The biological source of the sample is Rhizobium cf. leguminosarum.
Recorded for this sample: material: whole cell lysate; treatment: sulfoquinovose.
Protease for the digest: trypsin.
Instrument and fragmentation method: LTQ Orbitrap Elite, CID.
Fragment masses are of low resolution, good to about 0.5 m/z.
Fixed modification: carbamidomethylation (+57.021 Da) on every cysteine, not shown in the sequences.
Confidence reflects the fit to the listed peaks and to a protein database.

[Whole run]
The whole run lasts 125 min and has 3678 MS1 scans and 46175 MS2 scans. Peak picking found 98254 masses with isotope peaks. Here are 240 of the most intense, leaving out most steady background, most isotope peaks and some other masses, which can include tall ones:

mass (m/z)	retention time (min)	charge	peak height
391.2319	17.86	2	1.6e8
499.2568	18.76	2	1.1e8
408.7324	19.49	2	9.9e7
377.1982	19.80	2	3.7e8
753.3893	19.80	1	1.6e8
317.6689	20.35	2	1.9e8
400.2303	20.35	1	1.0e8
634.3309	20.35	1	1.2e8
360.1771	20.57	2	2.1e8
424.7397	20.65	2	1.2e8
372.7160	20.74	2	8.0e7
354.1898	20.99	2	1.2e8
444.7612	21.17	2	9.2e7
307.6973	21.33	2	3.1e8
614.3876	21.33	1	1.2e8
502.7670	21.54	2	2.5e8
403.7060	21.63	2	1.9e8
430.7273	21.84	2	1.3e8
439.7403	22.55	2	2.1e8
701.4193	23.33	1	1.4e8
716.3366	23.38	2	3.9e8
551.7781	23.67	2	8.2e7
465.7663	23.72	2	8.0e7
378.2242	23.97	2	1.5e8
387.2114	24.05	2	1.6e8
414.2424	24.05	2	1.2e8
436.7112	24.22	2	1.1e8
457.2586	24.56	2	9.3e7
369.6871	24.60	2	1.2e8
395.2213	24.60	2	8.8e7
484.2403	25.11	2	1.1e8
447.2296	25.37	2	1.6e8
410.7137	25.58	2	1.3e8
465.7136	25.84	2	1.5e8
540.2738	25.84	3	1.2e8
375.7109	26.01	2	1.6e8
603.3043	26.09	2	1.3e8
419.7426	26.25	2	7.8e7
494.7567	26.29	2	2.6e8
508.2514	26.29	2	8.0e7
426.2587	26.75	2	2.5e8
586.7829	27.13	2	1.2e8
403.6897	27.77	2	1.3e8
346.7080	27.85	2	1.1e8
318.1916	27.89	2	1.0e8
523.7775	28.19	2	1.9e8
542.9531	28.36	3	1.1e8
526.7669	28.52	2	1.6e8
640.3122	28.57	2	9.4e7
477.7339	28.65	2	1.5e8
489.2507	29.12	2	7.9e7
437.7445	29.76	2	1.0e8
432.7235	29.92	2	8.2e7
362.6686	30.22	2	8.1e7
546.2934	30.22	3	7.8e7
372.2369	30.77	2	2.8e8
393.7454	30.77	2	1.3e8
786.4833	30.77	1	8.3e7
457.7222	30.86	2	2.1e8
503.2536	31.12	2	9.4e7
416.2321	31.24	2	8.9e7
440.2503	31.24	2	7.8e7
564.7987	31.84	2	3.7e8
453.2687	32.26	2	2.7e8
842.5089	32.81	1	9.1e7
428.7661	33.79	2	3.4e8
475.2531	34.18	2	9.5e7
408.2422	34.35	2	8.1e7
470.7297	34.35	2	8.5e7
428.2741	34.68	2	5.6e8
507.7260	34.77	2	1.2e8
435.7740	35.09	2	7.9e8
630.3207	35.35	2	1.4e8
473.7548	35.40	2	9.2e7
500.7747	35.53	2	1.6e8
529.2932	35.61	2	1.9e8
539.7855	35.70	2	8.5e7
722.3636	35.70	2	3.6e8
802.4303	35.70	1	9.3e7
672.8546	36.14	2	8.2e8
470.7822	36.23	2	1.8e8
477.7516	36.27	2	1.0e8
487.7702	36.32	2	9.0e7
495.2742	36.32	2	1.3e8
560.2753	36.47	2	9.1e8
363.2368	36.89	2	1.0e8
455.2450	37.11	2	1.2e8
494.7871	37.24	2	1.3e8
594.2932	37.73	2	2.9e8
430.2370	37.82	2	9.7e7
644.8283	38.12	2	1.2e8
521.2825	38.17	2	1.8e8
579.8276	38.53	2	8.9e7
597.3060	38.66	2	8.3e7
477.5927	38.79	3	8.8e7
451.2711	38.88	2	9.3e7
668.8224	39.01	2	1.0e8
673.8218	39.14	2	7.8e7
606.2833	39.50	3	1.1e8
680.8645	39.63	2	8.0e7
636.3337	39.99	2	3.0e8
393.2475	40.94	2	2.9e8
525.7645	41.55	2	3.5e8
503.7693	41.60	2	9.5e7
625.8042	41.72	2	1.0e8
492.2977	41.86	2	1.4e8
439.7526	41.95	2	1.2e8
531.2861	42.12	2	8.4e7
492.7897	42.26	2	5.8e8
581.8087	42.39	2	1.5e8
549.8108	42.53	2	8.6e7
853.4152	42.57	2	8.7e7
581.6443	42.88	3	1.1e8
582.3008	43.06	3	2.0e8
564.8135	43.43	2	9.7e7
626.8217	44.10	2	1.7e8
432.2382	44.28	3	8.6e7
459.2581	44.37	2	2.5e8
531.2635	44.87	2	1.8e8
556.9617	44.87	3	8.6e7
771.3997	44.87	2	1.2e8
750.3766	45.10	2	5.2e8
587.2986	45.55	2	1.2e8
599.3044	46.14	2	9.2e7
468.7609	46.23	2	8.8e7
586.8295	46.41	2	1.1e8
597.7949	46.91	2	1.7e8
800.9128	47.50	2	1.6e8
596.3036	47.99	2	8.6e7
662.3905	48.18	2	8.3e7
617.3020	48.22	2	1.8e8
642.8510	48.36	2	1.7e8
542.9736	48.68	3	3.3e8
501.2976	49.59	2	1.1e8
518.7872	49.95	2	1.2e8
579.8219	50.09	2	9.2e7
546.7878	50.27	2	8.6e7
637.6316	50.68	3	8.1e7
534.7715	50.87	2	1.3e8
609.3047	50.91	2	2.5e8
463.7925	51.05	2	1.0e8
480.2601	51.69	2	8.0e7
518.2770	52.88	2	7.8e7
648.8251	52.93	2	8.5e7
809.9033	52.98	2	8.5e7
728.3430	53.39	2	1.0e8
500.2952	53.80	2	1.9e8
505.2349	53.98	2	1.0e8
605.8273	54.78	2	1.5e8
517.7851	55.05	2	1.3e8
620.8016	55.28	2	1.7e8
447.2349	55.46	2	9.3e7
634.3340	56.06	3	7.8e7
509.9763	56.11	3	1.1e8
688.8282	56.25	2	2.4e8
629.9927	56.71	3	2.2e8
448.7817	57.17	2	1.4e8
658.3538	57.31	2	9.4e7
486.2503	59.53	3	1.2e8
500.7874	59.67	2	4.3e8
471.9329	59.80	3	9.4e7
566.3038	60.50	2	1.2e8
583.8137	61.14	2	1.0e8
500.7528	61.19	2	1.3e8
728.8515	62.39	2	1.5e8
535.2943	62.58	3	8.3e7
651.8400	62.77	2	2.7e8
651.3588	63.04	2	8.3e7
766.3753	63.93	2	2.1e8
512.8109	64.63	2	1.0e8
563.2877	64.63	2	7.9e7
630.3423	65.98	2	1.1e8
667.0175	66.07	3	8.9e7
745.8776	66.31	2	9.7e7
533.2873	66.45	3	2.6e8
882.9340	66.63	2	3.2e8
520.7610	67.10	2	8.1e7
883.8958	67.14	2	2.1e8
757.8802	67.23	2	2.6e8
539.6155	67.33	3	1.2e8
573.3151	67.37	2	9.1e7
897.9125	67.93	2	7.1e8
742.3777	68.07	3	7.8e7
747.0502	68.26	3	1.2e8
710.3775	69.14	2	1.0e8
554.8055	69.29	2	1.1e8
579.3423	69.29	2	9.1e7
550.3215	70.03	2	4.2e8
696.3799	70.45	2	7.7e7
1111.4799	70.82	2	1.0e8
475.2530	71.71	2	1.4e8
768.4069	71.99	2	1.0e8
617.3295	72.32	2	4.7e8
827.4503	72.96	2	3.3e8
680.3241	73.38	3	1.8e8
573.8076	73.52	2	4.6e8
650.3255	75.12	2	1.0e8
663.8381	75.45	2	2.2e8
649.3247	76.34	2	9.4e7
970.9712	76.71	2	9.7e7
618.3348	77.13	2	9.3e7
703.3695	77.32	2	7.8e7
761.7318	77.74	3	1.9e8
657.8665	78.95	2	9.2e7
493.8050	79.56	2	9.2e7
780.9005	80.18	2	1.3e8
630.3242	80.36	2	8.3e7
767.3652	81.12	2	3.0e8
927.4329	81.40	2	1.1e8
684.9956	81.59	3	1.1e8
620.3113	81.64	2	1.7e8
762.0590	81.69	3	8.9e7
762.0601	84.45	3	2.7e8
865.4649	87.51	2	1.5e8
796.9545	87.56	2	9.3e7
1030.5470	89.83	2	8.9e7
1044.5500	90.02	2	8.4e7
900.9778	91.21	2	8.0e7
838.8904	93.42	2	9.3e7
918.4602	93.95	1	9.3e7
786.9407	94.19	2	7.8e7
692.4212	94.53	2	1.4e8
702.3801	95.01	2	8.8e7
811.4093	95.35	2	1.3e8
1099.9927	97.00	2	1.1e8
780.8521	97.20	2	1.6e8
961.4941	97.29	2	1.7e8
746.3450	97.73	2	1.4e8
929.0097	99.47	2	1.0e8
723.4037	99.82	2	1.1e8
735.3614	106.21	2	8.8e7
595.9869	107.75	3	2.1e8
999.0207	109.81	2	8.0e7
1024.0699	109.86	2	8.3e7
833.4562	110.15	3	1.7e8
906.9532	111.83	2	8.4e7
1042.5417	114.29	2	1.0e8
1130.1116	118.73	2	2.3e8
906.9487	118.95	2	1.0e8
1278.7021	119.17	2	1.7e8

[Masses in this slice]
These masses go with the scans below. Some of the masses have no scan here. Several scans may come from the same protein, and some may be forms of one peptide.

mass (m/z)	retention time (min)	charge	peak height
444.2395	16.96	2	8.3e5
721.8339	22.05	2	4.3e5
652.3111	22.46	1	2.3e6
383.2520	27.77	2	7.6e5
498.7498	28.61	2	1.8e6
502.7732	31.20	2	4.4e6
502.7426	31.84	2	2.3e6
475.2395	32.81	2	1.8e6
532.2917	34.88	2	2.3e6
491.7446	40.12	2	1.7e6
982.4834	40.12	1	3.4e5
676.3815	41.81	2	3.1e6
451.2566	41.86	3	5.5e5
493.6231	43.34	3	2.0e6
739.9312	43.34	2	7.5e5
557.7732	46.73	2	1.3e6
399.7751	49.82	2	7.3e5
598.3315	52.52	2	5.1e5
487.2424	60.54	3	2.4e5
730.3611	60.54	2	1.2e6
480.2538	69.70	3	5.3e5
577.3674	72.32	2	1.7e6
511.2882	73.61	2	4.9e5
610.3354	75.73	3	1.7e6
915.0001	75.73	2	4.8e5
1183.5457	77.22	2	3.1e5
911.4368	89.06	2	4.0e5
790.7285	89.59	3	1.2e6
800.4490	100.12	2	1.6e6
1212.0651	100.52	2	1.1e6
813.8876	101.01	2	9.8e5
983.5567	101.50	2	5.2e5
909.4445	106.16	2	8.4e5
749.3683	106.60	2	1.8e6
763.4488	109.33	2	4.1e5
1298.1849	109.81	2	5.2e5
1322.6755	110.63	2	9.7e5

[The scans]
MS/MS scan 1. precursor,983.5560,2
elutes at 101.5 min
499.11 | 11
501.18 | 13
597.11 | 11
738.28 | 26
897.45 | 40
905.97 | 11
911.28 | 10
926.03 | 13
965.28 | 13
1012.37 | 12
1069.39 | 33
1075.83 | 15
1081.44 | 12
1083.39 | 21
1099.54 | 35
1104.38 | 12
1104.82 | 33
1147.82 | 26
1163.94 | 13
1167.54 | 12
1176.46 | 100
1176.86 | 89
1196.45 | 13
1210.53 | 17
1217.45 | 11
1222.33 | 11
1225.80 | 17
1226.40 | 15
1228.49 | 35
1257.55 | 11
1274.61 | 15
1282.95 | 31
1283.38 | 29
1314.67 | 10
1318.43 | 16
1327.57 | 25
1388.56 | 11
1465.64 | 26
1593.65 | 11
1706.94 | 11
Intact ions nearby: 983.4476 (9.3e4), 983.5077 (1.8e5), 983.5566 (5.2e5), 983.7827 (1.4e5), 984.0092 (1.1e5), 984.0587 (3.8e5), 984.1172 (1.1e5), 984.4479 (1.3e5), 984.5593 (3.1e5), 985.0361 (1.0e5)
Interpretation: LAEVLLVEDSPADIQILK
Assignment confidence: low, 45%
Alternative assignments: LAEVLLVEDSPADIQLLK (low, 45%)
I/L variants: identical fragment masses.
Peak identities for the first candidate:
897.45: y8
1228.49: y11
1099.54: y10
1069.39: b10
1465.64: b14
738.28: b7
1327.57: y12
1210.53: y11-18
501.18: y4
1081.44: y10-18
1593.65: b15
1706.94: b16

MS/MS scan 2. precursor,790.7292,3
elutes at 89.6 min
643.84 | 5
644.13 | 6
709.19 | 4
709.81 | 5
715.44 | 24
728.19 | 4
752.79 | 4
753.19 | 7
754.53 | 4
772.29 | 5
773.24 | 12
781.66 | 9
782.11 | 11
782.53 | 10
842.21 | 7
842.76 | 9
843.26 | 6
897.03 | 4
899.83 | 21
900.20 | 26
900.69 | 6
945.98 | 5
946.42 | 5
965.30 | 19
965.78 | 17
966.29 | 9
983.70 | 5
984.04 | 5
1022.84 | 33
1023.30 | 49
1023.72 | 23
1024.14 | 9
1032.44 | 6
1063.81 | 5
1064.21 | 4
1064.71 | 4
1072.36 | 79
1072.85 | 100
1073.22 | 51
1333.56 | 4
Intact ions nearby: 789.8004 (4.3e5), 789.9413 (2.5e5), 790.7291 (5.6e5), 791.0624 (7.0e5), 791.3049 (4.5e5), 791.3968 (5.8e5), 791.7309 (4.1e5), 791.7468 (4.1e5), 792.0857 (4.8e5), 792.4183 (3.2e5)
Interpretation: IIVDMDNDQAVLTAFVHEPSR
Assignment confidence: fairly high, 90%
Peak identities:
1072.85: y19^2+
1023.30: y18^2+
900.20: y16^2+
965.30: y17^2+
842.76: y15^2+
753.19: y20^3+
644.13: y17^3+
728.19: y13^2+

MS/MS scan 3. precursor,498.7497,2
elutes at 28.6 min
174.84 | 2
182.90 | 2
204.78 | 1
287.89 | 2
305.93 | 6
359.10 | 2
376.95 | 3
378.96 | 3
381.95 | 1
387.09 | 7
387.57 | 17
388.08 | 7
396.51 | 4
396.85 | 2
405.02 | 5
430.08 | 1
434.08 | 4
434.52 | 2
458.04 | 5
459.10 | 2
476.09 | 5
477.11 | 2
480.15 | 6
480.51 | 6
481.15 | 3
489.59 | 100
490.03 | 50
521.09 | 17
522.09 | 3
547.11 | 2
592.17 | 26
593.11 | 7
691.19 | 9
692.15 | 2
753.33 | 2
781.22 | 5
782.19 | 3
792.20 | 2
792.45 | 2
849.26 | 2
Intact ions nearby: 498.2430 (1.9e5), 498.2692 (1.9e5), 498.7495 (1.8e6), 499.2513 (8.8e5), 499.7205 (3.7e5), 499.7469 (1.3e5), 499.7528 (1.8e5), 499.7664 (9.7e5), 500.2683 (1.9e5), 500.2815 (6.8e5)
Interpretation: FGTVASQMR
Assignment confidence: high, 99%
Peak identities:
489.59: precursor-18^2+
592.17: y5
521.09: y4
387.57: y7-18^2+
691.19: y6 or b7
387.09: b4-18
593.11: y5 iso1
458.04: b5-18
476.09: b5
405.02: b4
396.51: y7^2+
434.08: y3
522.09: y4 iso1
792.20: y7
459.10: b5-18 iso1
477.11: b5 iso1

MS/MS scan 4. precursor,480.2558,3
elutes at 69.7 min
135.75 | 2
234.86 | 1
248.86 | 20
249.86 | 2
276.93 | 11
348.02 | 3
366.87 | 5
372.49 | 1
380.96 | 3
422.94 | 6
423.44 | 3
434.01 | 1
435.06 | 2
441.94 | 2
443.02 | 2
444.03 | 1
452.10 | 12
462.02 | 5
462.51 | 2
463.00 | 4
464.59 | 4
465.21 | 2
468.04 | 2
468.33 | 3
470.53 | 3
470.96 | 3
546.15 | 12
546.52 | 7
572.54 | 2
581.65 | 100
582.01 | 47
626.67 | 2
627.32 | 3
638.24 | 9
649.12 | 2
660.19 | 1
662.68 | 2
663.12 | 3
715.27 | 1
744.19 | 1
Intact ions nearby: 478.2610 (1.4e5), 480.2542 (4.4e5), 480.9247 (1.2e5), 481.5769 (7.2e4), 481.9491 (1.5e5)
Interpretation: YLAYALSTIMHR
Assignment confidence: high, 99%
Peak identities:
581.65: y10^2+
248.86: y6^3+ or a2
546.15: y9^2+
276.93: b2
638.24: y11^2+
464.59: y8^2+
443.02: y3

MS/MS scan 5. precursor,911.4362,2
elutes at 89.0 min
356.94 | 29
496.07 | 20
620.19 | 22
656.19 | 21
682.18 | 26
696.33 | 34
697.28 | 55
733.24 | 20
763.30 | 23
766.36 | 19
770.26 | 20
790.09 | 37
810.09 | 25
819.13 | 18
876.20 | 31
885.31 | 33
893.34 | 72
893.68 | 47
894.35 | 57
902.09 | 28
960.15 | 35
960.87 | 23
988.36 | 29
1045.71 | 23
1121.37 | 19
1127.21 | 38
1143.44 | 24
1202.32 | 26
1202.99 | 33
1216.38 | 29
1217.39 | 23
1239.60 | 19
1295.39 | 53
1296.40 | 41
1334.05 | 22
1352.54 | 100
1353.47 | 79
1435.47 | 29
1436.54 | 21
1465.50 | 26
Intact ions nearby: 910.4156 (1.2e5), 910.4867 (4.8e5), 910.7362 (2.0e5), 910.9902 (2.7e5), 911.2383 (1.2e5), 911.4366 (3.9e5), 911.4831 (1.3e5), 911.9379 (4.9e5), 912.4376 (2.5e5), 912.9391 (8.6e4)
Interpretation: DQLLGPLSNAMGEAYDK
Assignment confidence: medium, 65%
Alternative assignments: another sequence or form (very low, 35%)
Peak identities:
1352.54: y13
1353.47: y13 iso1
1295.39: y12
1296.40: y12 iso1
790.09: y15^2+
356.94: b3
902.09: precursor-18^2+
1465.50: y14
682.18: y6
733.24: y14^2+
496.07: y4

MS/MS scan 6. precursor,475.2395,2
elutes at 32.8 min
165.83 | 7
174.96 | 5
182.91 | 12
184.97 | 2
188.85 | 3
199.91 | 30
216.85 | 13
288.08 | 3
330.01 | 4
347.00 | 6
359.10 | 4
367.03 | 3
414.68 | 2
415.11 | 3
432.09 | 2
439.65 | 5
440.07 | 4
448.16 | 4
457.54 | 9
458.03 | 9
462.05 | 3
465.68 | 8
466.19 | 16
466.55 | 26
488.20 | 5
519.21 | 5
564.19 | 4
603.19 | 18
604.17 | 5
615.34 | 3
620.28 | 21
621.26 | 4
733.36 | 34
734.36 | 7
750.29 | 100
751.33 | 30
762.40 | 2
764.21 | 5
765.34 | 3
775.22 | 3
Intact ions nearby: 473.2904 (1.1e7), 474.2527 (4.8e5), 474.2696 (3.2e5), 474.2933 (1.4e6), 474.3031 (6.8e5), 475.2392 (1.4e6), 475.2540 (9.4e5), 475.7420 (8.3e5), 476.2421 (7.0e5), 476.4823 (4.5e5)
Interpretation: AQFDEALR
Assignment confidence: high, 99%
Peak identities:
750.29: y6
751.33: y6 iso1
199.91: b2
603.19: y5
466.19: precursor-18^2+
182.91: b2-17
347.00: b3
439.65: y7^2+
604.17: y5 iso1
174.96: y1
488.20: y4
330.01: b3-17
359.10: y3
288.08: y2
775.22: b7
462.05: b4

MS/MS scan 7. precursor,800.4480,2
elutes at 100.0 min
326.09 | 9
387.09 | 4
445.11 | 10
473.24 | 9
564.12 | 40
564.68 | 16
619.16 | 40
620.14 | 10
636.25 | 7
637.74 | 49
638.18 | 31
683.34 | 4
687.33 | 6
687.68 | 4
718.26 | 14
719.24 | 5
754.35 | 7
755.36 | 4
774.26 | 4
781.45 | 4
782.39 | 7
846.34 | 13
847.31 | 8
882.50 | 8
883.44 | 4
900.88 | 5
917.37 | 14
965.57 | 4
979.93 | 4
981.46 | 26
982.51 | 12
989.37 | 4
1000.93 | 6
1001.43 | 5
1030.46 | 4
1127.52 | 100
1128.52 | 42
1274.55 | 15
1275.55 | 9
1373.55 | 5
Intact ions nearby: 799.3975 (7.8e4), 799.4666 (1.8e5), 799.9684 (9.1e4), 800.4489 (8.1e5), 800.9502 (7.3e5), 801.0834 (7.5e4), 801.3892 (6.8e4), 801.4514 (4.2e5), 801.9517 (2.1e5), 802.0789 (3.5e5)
Interpretation: LLVFPLAQVPEMSR
Assignment confidence: high, 99%
Peak identities:
1127.52: y10
637.74: y11^2+
1128.52: y10 iso1
619.16: y5
564.12: y10^2+
981.46: b9
1274.55: y11
718.26: y6
917.37: y8
846.34: y7
982.51: b9 iso1
445.11: a4
620.14: y5 iso1
326.09: b3
473.24: b4
1275.55: y11 iso1
847.31: y7 iso1
882.50: b8
754.35: b7
687.33: y12^2+
719.24: y6 iso1
1373.55: y12
683.34: b6
883.44: b8 iso1
755.36: b7 iso1
1030.46: y9

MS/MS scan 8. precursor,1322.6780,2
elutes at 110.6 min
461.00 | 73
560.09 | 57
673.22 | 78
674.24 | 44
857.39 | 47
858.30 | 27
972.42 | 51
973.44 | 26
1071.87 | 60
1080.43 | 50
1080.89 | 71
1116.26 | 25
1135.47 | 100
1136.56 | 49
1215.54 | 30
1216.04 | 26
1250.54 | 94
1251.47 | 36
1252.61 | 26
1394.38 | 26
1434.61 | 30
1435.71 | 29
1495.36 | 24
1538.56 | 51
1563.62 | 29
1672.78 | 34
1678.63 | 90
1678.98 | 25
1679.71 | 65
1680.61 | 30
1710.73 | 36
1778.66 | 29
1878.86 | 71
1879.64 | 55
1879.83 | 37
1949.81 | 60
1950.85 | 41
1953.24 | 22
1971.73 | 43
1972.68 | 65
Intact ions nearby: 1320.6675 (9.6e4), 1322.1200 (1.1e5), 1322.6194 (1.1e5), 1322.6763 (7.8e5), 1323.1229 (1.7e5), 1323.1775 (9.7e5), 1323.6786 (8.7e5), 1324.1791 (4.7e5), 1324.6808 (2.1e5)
Interpretation: VDQAAPIATVDELADYDAIIVGAGTR
Assignment confidence: high, 99%
Peak identities:
1135.47: y11
1250.54: y12
1678.63: y16
673.22: y7
461.00: y5
1878.86: y18
1080.89: y21^2+
1949.81: y19
560.09: y6
972.42: y10
1136.56: y11 iso1
857.39: y9
674.24: y7 iso1
1971.73: b19
1950.85: y19 iso1
1251.47: y12 iso1
1672.78: b16
1215.54: y24^2+
1434.61: y14
1435.71: y14 iso1
1563.62: y15
858.30: y9 iso1
973.44: y10 iso1
1394.38: b14
1116.26: y22^2+

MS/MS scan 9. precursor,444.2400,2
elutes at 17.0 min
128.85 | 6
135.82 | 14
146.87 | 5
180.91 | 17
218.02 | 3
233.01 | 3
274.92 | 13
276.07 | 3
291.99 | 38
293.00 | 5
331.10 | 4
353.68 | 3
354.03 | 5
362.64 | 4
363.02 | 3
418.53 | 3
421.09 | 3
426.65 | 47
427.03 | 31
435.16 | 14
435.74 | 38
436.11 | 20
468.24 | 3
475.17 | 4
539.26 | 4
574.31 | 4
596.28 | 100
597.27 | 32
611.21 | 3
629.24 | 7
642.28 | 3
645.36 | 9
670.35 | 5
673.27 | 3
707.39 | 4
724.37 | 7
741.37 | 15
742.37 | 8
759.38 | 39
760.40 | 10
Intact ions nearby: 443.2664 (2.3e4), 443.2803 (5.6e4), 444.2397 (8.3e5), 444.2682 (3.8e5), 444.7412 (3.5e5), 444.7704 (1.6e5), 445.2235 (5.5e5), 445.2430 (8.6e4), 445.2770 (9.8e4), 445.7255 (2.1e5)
Interpretation: YQGAHIAK
Assignment confidence: high, 99%
Peak identities:
596.28: y6
291.99: b2
597.27: y6 iso1
436.11: precursor-17^2+
741.37: b7
435.16: precursor-18^2+
274.92: b2-17
742.37: b7 iso1
146.87: y1
670.35: b6
707.39: y7-17
218.02: y2
642.28: a6
468.24: y4

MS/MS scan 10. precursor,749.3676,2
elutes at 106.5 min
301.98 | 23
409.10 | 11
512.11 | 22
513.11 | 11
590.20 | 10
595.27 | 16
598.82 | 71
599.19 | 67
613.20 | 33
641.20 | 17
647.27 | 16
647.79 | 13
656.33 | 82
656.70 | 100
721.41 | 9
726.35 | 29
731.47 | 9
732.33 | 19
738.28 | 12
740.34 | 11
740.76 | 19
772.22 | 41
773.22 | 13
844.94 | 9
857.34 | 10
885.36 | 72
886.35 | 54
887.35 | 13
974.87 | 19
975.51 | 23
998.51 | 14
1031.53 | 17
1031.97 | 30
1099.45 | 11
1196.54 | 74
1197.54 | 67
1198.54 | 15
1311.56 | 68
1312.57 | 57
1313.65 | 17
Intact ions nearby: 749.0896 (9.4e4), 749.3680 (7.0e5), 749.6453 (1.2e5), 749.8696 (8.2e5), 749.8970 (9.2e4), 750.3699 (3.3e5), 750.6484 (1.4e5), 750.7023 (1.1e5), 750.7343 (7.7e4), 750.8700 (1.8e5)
Interpretation: SVDPTILMESMFK
Assignment confidence: high, 99%
Peak identities:
656.70: y11^2+
1196.54: y10
885.36: y7
598.82: y10^2+
1311.56: y11
1197.54: y10 iso1
1312.57: y11 iso1
772.22: y6
613.20: b6
726.35: b7
301.98: b3
512.11: y4
641.20: y5
647.27: y11-18^2+
595.27: b6-18
998.51: y8
773.22: y6 iso1
740.34: precursor-18^2+
1099.45: y9
857.34: b8

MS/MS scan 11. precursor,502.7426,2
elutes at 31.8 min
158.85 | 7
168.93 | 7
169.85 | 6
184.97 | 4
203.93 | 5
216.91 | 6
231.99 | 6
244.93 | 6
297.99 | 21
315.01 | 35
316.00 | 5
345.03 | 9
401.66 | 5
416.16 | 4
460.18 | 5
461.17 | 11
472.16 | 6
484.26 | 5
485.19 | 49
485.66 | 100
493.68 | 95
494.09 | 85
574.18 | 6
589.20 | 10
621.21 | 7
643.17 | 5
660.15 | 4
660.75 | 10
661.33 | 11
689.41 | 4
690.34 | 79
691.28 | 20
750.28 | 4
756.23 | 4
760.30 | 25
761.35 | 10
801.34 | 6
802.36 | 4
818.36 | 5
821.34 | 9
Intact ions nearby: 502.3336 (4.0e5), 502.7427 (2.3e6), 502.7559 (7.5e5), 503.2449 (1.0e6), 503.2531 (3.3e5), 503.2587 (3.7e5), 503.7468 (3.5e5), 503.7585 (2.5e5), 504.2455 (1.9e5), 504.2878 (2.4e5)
Interpretation: WQTEDLGR
Assignment confidence: high, 99%
Peak identities:
493.68: precursor-18^2+
690.34: y6
315.01: b2
297.99: b2-17
691.28: y6 iso1
589.20: y5
345.03: y3
231.99: y2
801.34: y7-17
460.18: y4
818.36: y7
643.17: b5-17
660.15: b5
416.16: b3
756.23: b6-17

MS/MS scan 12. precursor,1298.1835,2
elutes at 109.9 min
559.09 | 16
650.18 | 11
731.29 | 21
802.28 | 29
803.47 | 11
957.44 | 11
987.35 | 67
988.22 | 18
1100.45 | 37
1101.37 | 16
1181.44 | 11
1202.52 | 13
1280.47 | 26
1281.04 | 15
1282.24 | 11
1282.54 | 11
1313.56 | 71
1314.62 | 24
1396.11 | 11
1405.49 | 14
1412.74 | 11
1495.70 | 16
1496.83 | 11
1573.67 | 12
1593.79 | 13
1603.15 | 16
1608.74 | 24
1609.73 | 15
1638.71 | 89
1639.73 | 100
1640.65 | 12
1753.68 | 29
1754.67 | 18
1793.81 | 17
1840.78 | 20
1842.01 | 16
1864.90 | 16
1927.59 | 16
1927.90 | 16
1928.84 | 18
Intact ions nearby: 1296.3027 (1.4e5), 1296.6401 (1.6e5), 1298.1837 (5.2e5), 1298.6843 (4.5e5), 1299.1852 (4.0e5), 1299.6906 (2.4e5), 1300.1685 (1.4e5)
Interpretation: GLITAVLSSDPEVNVIGQAGDALEAR
Assignment confidence: fairly high, 90%
Peak identities:
1639.73: y16 iso1
1638.71: y16
1313.56: y13
987.35: y10
1100.45: y11
1753.68: y17
802.28: y8
1314.62: y13 iso1
1608.74: b16
731.29: y7
1840.78: y18
1754.67: y17 iso1
988.22: y10 iso1
1928.84: y19 iso1
1793.81: b18
1927.90: y19
1101.37: y11 iso1
1495.70: b15
1864.90: b19
559.09: y5
1609.73: b16 iso1
1282.54: b13
1412.74: y14
1496.83: b15 iso1
803.47: y8 iso1
650.18: b7-18
1181.44: y12-18
957.44: b10

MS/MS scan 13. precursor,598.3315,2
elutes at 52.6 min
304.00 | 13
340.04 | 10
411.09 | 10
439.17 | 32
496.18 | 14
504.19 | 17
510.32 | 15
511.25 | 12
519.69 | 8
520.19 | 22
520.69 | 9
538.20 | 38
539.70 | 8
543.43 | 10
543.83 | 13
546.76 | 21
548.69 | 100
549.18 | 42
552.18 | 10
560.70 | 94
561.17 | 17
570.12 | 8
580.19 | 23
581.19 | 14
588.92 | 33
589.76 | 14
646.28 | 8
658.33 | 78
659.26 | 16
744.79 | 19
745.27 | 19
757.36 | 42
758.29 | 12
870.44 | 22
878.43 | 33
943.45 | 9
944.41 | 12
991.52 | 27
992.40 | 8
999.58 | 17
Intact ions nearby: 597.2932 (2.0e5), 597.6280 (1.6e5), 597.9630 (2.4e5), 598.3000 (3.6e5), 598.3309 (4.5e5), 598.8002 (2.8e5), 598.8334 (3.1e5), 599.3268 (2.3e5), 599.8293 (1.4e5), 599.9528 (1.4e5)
Interpretation: VPELVPEDVAK
Assignment confidence: high, 99%
Peak identities:
548.69: y10^2+
658.33: y6
757.36: y7
538.20: b5
588.92: precursor-18^2+
439.17: b4
870.44: y8
520.19: b5-18
999.58: y9
561.17: y5
659.26: y6 iso1
510.32: a5
758.29: y7 iso1
539.70: y10-18^2+

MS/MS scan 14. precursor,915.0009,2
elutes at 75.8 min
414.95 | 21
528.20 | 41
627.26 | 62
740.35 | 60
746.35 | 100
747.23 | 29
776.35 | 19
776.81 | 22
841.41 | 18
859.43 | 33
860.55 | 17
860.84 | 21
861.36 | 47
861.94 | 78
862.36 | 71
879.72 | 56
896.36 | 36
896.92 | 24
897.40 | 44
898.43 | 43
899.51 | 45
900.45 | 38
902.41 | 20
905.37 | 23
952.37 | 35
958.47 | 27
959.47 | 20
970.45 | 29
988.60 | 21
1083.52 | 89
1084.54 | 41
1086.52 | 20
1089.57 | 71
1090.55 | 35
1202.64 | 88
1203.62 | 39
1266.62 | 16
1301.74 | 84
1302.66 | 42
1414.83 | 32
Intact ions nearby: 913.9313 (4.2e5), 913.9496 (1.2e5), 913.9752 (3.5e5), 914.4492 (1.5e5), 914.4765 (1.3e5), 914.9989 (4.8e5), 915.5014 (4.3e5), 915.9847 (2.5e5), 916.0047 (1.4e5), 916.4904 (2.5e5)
Interpretation: GGYHIVITEIPFQVQK
Assignment confidence: high, 99%
Peak identities:
746.35: y6
1083.52: b10
1202.64: y10
1301.74: y11
1089.57: y9
627.26: b6
740.35: b7
1302.66: y11 iso1
528.20: b5
1084.54: b10 iso1
1203.62: y10 iso1
1090.55: y9 iso1
859.43: y7
1414.83: y12
747.23: y6 iso1
970.45: b9
776.81: y13^2+
414.95: b4
988.60: y8
841.41: b8
860.55: y7 iso1

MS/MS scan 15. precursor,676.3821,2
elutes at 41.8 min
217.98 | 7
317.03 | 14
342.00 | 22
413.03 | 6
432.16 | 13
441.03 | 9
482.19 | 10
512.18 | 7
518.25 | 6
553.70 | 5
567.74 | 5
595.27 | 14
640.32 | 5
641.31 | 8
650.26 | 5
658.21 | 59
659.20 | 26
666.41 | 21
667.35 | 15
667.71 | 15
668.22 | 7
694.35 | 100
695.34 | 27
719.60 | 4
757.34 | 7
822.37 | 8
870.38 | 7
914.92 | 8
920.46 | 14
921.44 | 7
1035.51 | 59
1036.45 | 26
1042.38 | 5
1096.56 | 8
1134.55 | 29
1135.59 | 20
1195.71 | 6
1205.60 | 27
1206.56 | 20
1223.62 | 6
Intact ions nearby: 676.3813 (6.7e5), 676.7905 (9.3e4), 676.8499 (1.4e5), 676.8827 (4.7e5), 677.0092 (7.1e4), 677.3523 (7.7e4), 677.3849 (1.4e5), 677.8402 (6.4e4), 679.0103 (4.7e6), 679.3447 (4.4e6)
Compared with scan 13, the neutral mass is about 156.10 Da heavier. The peaks in common include scan 13's y6, y7 and y8. Moved by the same mass: scan 13's b4 to 595.27 (b5 here), b5 to 694.35 (b6 here).
Interpretation: RVPELVPEDVAK
Assignment confidence: high, 99%
Peak identities:
694.35: b6
658.21: y6
1035.51: b9
1134.55: b10
695.34: b6 iso1
1205.60: b11
1036.45: b9 iso1
659.20: y6 iso1
666.41: a6
1206.56: b11 iso1
1135.59: b10 iso1
920.46: b8
317.03: y3
595.27: b5
432.16: y4
482.19: b4
641.31: y6-17
1096.56: y10
921.44: b8 iso1
217.98: y2
870.38: y8
757.34: y7
518.25: b9^2+
1195.71: y11
567.74: b10^2+
640.32: y6-18

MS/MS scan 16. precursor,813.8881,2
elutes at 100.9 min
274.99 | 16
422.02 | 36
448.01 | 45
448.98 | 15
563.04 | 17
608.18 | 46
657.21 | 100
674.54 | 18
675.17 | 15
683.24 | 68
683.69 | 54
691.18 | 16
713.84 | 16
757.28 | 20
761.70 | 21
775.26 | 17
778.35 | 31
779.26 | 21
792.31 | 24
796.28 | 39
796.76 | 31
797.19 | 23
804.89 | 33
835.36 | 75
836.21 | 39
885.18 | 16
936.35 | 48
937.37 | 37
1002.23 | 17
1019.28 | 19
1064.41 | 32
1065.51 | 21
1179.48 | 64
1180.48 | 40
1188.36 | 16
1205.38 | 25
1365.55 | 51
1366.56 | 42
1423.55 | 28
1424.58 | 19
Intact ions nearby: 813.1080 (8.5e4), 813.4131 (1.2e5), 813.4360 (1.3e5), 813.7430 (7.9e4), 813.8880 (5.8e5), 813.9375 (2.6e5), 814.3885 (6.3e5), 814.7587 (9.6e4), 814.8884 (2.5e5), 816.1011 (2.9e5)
Interpretation: NFWDQTGGLWFAGK
Assignment confidence: high, 99%
Peak identities:
835.36: y8
683.24: y12^2+
1179.48: y11
1365.55: y12
936.35: y9
608.18: y5
448.01: b3
1366.56: y12 iso1
1180.48: y11 iso1
836.21: y8 iso1
422.02: y4
804.89: precursor-18^2+
1064.41: y10
778.35: y7
1423.55: b12
1205.38: b10
792.31: b6
1065.51: y10 iso1
757.28: y13^2+
1424.58: b12 iso1
1019.28: b9
1002.23: b9-17
775.26: b6-17
563.04: b4
1188.36: b10-17
274.99: y3
691.18: b5
448.98: b3 iso1

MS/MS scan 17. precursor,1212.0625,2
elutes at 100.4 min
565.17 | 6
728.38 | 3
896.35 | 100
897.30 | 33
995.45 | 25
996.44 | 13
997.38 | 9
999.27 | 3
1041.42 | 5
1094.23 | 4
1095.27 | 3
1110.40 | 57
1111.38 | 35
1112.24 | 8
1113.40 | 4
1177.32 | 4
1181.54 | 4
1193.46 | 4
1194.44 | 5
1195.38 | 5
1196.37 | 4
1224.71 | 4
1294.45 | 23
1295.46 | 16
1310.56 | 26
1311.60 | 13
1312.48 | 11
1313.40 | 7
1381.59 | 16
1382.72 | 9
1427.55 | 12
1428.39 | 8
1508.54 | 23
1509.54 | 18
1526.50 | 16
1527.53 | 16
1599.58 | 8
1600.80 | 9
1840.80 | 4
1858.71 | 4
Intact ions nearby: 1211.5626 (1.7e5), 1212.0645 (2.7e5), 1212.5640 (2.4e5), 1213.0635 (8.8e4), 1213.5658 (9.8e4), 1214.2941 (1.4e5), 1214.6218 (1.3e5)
Interpretation: no reliable match

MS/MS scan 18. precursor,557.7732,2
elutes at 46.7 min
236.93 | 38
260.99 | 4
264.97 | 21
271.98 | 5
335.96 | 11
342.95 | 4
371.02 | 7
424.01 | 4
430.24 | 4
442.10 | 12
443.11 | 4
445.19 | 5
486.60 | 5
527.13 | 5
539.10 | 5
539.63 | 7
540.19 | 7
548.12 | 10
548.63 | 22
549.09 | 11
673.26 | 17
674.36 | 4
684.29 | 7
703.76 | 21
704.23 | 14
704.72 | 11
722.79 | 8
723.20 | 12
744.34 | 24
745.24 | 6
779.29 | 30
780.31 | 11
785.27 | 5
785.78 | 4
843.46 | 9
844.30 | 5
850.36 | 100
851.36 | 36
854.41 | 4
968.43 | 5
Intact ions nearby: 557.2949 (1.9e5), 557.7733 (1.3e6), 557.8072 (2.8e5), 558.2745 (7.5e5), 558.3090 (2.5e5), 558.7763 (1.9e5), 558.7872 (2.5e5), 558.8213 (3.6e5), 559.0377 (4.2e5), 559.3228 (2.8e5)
Interpretation: none found

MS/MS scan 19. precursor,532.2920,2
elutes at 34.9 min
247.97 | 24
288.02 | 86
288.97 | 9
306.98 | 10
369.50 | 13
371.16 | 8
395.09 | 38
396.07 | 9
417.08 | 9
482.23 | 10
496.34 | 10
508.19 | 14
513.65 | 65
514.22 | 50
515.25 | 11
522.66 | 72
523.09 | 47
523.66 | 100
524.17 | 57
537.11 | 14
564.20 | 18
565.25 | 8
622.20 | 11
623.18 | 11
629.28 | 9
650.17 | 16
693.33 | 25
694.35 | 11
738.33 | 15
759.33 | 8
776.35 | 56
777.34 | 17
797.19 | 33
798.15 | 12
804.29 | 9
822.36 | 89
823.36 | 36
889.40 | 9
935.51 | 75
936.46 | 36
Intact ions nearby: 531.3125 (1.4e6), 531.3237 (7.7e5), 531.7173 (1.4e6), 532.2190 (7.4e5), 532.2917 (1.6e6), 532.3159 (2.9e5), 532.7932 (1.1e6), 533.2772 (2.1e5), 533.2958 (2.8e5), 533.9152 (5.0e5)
Interpretation: KLEEFEIR
Assignment confidence: high, 99%
Peak identities:
822.36: y6
288.02: y2
935.51: y7
776.35: b6
523.09: precursor-18^2+
936.46: y7 iso1
823.36: y6 iso1
693.33: y5
564.20: y4
777.34: b6 iso1
694.35: y5 iso1
482.23: b4-18
417.08: y3
629.28: b5-18
889.40: b7
759.33: b6-17
565.25: y4 iso1
371.16: b3

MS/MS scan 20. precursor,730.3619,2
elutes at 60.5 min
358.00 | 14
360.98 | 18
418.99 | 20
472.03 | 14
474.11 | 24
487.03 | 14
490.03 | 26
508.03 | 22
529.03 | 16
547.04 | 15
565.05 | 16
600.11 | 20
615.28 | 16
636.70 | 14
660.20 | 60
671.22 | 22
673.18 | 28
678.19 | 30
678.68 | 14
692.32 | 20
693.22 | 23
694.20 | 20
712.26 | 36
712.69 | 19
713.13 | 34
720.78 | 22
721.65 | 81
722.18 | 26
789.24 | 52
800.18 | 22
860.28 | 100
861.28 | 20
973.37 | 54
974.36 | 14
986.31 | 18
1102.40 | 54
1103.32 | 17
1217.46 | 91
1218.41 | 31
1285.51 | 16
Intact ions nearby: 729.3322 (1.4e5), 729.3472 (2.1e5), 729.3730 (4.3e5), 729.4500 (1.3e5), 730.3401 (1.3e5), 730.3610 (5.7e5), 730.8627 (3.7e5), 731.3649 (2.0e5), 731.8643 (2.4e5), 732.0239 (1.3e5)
Interpretation: NKDELAEWLADR
Assignment confidence: high, 99%
Peak identities:
860.28: y7
1217.46: y10
721.65: precursor-18^2+
660.20: y5
1102.40: y9
973.37: y8
789.24: y6
1218.41: y10 iso1
673.18: y11^2+
474.11: y4
671.22: b6
800.18: b7
600.11: b5
861.28: y7 iso1
986.31: b8
360.98: y3
1103.32: y9 iso1
1285.51: b11
358.00: b3
487.03: b4
974.36: y8 iso1

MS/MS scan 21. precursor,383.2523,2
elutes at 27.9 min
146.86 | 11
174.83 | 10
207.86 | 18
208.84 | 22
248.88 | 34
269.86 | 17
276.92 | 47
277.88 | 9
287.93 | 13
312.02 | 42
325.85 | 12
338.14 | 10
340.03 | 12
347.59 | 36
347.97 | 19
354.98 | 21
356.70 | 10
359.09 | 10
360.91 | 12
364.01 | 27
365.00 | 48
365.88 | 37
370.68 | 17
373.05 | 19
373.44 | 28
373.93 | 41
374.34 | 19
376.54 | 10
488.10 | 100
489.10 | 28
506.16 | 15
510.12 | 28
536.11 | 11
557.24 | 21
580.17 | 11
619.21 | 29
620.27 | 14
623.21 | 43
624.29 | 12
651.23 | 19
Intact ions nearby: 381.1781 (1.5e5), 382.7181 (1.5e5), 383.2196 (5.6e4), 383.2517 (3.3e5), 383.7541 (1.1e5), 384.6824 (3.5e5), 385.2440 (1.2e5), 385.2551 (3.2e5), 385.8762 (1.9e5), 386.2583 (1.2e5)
Interpretation: AALHLIK
Assignment confidence: high, 98%
Peak identities:
488.10: b5-18
623.21: y5
312.02: y5^2+
373.93: precursor-18^2+
347.59: y6^2+
619.21: b6
510.12: y4
489.10: b5-18 iso1
373.05: y3
506.16: b5
620.27: b6 iso1
624.29: y5 iso1
146.86: y1

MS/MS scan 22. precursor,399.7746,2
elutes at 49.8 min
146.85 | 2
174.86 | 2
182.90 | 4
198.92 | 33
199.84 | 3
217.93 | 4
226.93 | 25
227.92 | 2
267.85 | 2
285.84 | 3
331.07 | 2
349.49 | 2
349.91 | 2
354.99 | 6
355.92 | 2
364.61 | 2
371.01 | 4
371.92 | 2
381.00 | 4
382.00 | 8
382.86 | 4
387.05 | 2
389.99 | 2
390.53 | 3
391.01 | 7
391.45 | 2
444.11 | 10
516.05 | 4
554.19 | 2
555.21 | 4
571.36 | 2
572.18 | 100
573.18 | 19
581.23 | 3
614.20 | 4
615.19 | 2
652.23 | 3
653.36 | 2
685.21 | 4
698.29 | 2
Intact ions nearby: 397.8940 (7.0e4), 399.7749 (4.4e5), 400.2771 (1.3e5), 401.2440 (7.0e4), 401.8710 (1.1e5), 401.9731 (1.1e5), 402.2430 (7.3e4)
Interpretation: LIQLLAK
Assignment confidence: low, 50%
Alternative assignments: ILQILAK (low, 50%)
I/L variants: identical fragment masses.
Peak identities for the first candidate:
572.18: y5
198.92: a2
226.93: b2
573.18: y5 iso1
444.11: y4
354.99: b3
685.21: y6
217.93: y2
555.21: y5-17
581.23: b5
652.23: b6
331.07: y3
554.19: y5-18
146.85: y1
355.92: b3 iso1

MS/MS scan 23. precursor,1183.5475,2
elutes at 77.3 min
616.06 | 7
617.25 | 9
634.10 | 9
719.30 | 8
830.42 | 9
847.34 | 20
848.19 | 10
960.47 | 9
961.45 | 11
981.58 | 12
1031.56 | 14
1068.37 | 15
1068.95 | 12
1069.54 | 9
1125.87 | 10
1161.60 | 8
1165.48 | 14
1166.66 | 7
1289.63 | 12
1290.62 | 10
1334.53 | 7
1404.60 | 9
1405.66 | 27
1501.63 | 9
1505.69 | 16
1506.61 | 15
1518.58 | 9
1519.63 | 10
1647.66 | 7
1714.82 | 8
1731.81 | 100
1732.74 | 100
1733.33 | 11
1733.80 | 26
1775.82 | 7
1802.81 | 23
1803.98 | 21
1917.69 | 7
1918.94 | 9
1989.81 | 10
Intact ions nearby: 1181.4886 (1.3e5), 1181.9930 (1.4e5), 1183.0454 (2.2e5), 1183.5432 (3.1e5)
Interpretation: TQFADAPETDEEAIQQAMIEK isolated at M+1
Assignment confidence: high, 99%
Peak identities:
1731.81: y15
1732.74: y15 iso1
1405.66: b13
1802.81: y16
1803.98: y16 iso1
847.34: y7
1505.69: y13
1068.37: y19^2+
1506.61: y13 iso1
1031.56: y9
1289.63: y11
961.45: b9
1290.62: y11 iso1
1519.63: b14 iso1
848.19: y7 iso1
617.25: b6-17
1404.60: y12
830.42: y7-17
1501.63: b14-17
1518.58: b14
960.47: y8
1714.82: y15-17
719.30: y6
616.06: b6-18
1334.53: b12
1917.69: y17

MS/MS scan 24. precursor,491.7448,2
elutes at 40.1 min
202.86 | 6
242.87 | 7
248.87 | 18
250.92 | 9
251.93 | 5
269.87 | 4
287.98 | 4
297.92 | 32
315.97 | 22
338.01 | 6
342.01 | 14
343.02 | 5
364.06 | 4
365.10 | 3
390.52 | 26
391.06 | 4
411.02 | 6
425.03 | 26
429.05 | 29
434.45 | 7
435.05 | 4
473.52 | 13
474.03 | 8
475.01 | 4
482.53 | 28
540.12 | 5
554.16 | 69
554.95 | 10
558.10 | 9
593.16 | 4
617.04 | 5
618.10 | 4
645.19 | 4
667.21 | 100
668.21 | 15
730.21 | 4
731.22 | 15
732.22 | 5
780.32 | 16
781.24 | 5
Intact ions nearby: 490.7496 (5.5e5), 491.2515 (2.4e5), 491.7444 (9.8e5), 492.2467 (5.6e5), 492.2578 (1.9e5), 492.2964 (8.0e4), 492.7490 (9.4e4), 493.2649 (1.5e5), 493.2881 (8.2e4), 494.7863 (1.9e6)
Interpretation: DSIIESYR
Assignment confidence: high, 99%
Peak identities:
667.21: y5
554.16: y4
297.92: b3-18
429.05: b4
482.53: precursor-18^2+
390.52: y6^2+
425.03: y3
315.97: b3
780.32: y6
668.21: y5 iso1
558.10: b5
411.02: b4-18
338.01: y2
202.86: b2
540.12: b5-18
781.24: y6 iso1
287.98: a3
645.19: b6

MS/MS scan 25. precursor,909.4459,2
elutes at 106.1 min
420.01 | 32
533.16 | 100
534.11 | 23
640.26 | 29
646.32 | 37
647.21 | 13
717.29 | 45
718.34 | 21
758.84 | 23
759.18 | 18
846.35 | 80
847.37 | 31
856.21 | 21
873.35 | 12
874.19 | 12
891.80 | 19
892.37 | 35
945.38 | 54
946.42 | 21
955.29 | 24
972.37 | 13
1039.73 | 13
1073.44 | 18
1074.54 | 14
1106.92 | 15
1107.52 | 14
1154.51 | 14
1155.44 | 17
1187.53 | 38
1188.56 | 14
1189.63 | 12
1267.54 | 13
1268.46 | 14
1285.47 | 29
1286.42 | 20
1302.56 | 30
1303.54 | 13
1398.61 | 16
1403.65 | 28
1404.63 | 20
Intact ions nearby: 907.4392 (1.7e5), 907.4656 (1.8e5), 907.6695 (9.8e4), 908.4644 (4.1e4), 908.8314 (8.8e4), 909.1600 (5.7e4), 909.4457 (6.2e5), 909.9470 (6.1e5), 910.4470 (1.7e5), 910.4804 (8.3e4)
Interpretation: WDLTDNQVEAILNMR
Assignment confidence: high, 99%
Peak identities:
533.16: y4
846.35: y7
945.38: y8
717.29: y6
1187.53: y10
646.32: y5
420.01: y3
847.37: y7 iso1
1302.56: y11
1285.47: b11
1403.65: y12
955.29: b8-17
758.84: y13^2+
534.11: y4 iso1
856.21: b7-17
946.42: y8 iso1
718.34: y6 iso1
1286.42: b11 iso1
1404.63: y12 iso1
1073.44: y9
1155.44: b10-17
1398.61: b12
1268.46: b11-17
1074.54: y9 iso1
1188.56: y10 iso1
1267.54: b11-18
1303.54: y11 iso1
647.21: y5 iso1
972.37: b8
873.35: b7

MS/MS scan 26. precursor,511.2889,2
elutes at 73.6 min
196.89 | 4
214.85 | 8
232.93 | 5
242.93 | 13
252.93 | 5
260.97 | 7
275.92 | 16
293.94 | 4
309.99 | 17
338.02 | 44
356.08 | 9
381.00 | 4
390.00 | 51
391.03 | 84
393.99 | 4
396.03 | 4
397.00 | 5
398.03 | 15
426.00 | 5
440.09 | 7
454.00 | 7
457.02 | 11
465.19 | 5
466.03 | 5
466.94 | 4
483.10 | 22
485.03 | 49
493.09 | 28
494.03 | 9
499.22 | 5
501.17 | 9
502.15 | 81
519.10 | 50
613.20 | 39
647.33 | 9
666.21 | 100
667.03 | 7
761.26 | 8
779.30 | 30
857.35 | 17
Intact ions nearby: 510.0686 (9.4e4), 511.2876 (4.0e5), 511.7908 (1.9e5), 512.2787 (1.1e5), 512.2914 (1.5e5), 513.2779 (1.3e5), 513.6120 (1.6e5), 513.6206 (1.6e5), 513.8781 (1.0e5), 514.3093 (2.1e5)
Interpretation: ELIFQPFK
Assignment confidence: high, 99%
Peak identities:
666.21: y5
391.03: y3
502.15: precursor-18^2+
390.00: y6^2+
519.10: y4
338.02: b3-18
613.20: b5-18
779.30: y6
857.35: b7-18
242.93: b2
501.17: y4-18
356.08: b3
761.26: y6-18
214.85: a2
667.03: y5 iso1
293.94: y2

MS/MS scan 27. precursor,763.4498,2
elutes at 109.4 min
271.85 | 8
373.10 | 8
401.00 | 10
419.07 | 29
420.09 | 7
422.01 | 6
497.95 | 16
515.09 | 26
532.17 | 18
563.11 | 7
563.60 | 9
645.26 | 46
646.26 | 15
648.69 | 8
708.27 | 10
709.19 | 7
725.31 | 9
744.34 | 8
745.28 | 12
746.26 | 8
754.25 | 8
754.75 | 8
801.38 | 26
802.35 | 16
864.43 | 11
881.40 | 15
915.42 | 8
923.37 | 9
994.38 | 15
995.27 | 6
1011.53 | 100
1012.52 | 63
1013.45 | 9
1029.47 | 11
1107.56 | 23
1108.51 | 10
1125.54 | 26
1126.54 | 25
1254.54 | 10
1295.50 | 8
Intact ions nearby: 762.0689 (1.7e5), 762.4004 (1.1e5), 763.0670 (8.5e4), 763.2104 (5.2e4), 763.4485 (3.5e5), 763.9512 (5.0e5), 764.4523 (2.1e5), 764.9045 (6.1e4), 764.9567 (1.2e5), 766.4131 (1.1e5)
Interpretation: VMGLNPIGVLIFPR
Assignment confidence: high, 99%
Peak identities:
1011.53: y9
1012.52: y9 iso1
645.26: y5
419.07: y3
1125.54: y10
801.38: y7
515.09: b5
1107.56: b11
532.17: y4
802.35: y7 iso1
881.40: b9
994.38: b10
646.26: y5 iso1
864.43: b9-17
1254.54: b12
708.27: b7-17
725.31: b7
744.34: y6
271.85: y2
1295.50: y12
373.10: a4
420.09: y3 iso1
563.11: y10^2+
995.27: b10 iso1

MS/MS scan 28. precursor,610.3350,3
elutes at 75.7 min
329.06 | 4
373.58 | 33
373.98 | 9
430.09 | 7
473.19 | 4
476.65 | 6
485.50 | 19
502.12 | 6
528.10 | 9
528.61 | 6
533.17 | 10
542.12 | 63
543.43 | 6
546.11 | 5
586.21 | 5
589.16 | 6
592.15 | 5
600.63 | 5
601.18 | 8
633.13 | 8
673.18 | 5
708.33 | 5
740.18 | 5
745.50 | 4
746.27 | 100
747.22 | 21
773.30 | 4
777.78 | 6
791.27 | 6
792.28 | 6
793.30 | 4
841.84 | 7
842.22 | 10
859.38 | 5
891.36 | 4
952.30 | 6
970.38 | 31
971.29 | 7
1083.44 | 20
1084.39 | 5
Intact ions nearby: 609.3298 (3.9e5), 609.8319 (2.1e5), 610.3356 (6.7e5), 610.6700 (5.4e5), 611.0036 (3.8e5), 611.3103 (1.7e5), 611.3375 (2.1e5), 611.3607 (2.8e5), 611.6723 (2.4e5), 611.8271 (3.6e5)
The same neutral mass as scan 14, at another charge and at about the same time. Shared peaks include that scan's b5, b7, b9, b10, y6 and y7.
Interpretation: GGYHIVITEIPFQVQK
Assignment confidence: high, 99%
Peak identities:
746.27: y6
542.12: b10^2+
373.58: y6^2+
970.38: b9
747.22: y6 iso1
1083.44: b10
485.50: b9^2+ or y8-18^2+
533.17: b10-18^2+
528.10: b5
373.98: y3
841.84: b15^2+
430.09: y7^2+
971.29: b9 iso1
777.78: b14^2+
502.12: y4
476.65: b9-18^2+
740.18: b7
1084.39: b10 iso1
859.38: y7

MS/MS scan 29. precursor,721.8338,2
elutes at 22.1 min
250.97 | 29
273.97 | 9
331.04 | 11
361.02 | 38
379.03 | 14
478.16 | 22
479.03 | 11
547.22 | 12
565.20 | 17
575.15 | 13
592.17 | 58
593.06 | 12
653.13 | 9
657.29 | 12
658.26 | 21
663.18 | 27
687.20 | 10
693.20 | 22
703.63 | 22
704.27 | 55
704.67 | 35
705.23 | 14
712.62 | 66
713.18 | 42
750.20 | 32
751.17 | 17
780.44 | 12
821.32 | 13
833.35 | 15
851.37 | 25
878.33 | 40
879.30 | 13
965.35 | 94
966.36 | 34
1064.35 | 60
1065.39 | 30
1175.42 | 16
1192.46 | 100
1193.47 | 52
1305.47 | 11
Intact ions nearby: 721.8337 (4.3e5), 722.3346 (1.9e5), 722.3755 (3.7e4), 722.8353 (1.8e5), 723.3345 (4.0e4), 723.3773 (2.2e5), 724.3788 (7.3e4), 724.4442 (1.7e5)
Interpretation: HLQVSGASAPCCR
Assignment confidence: high, 99%
Peak identities:
1192.46: y11
965.35: y9
712.62: precursor-18^2+
1064.35: y10
592.17: y4
1193.47: y11 iso1
878.33: y8
361.02: b3-18
966.36: y9 iso1
750.20: y6
1065.39: y10 iso1
250.97: b2
663.18: y5
851.37: b9
693.20: b7
478.16: b4
565.20: b5
751.17: y6 iso1
1175.42: y11-17
833.35: b9-18
379.03: b3
821.32: y7
575.15: y4-17
879.30: y8 iso1
780.44: b8
593.06: y4 iso1
547.22: b5-18
1305.47: y12
653.13: y12^2+

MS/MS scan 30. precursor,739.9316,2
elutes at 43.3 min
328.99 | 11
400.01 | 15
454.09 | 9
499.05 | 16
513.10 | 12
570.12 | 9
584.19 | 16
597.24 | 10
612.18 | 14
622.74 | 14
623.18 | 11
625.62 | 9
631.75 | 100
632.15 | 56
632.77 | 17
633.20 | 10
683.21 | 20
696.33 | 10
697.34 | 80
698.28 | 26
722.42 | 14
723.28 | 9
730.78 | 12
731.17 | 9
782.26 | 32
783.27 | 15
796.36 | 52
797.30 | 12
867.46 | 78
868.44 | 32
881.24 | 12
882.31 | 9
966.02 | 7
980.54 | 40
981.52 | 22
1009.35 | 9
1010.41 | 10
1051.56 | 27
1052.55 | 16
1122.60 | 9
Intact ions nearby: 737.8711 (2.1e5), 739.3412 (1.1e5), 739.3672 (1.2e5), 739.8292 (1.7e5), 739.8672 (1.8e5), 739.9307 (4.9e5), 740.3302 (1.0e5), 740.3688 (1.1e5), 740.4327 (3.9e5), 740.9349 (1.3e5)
Interpretation: VDAAAAIAVPVEKPK
Assignment confidence: high, 99%
Peak identities:
697.34: y6
867.46: y8
796.36: y7
980.54: y9
782.26: b9
868.44: y8 iso1
1051.56: y10
698.28: y6 iso1
981.52: y9 iso1
683.21: b8
584.19: a7
1052.55: y10 iso1
499.05: b6
783.27: b9 iso1
400.01: a5
612.18: b7
797.30: y7 iso1
730.78: precursor-18^2+
328.99: a4
597.24: y12^2+
1122.60: y11

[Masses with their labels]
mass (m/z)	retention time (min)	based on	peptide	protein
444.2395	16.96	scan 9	YQGAHIAK	NAD(P)H dehydrogenase (quinone) (A0AAE2MJF8)
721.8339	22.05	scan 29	HLQVSGASAPCCR	cheB
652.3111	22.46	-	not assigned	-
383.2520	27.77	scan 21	AALHLIK	parC
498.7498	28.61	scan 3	FGTVASQMR	NAD(P)H dehydrogenase (quinone) (A0AAE2MJF8)
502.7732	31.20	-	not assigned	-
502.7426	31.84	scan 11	WQTEDLGR	parC
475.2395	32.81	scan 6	AQFDEALR	tatB
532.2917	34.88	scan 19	KLEEFEIR	parC
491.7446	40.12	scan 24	DSIIESYR	parC
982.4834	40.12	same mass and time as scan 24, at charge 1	DSIIESYR	parC
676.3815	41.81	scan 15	RVPELVPEDVAK	NAD(P)H dehydrogenase (quinone) (A0AAE2MJF8)
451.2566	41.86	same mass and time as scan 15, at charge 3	RVPELVPEDVAK	NAD(P)H dehydrogenase (quinone) (A0AAE2MJF8)
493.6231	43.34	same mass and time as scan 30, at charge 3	VDAAAAIAVPVEKPK	tatB
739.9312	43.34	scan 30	VDAAAAIAVPVEKPK	tatB
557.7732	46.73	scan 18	not assigned	-
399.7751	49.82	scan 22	LIQLLAK (I or L uncertain)	recR
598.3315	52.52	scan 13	VPELVPEDVAK	NAD(P)H dehydrogenase (quinone) (A0AAE2MJF8)
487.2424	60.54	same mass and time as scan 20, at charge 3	NKDELAEWLADR	parC
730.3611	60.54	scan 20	NKDELAEWLADR	parC
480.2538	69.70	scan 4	YLAYALSTIMHR	parC
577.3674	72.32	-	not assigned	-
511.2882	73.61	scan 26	ELIFQPFK	histidine kinase (A0A179BLA9)
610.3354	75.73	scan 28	GGYHIVITEIPFQVQK	parC
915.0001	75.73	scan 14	GGYHIVITEIPFQVQK	parC
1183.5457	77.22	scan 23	TQFADAPETDEEAIQQAMIEK isolated at M+1	parC
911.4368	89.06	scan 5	DQLLGPLSNAMGEAYDK (uncertain)	recR, if the peptide is right
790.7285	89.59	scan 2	IIVDMDNDQAVLTAFVHEPSR	parC
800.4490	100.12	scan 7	LLVFPLAQVPEMSR	parC
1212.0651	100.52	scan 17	not assigned	-
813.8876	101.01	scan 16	NFWDQTGGLWFAGK	NAD(P)H dehydrogenase (quinone) (A0AAE2MJF8)
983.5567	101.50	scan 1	LAEVLLVEDSPADIQILK (I or L uncertain)	histidine kinase (A0A179BLA9)
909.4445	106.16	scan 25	WDLTDNQVEAILNMR	parC
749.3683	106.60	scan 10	SVDPTILMESMFK	parC
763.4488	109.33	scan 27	VMGLNPIGVLIFPR	Phospholipid/cholesterol/gamma-HCH transport system permease protein (A0AAE2SWV3)
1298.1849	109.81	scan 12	GLITAVLSSDPEVNVIGQAGDALEAR	cheB
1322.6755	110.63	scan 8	VDQAAPIATVDELADYDAIIVGAGTR	NAD(P)H dehydrogenase (quinone) (A0AAE2MJF8)

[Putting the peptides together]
- Scans 1 and 26: 2 peptides of histidine kinase (A4U53_26415, A0A179BLA9, Rhizobium leguminosarum). These scans cover residues 302-309 and 385-402 of its 531 residues.
- Scans 2, 4, 7, 10, 11, 14, 19, 20, 21, 23, 24, 25 and 28: 12 peptides of DNA topoisomerase 4 subunit A (parC, A0A7Y2R269, Rhizobium laguerreae). These scans cover residues 29-40, 201-207, 236-243, 255-278, 318-330, 420-434, 440-447, 496-516, 591-611, 669-682 and 721-732 of its 751 residues.
- Scans 3, 8, 9, 13, 15 and 16: 6 peptides of NAD(P)H dehydrogenase (quinone) (GGE16_002773, A0AAE2MJF8, Rhizobium leguminosarum). These scans cover residues 37-48, 54-102 and 185-192 of its 198 residues.
- Scans 6 and 30: 2 peptides of Sec-independent protein translocase protein TatB (tatB, A0A1L3Z8M9, Rhizobium leguminosarum). These scans cover residues 48-55 and 167-181 of its 203 residues.
- Scans 12 and 29: 2 peptides of Protein-glutamate methylesterase/protein-glutamine glutaminase (cheB, A0A1B1CF56, Rhizobium leguminosarum). These scans cover residues 18-43 and 232-244 of its 347 residues.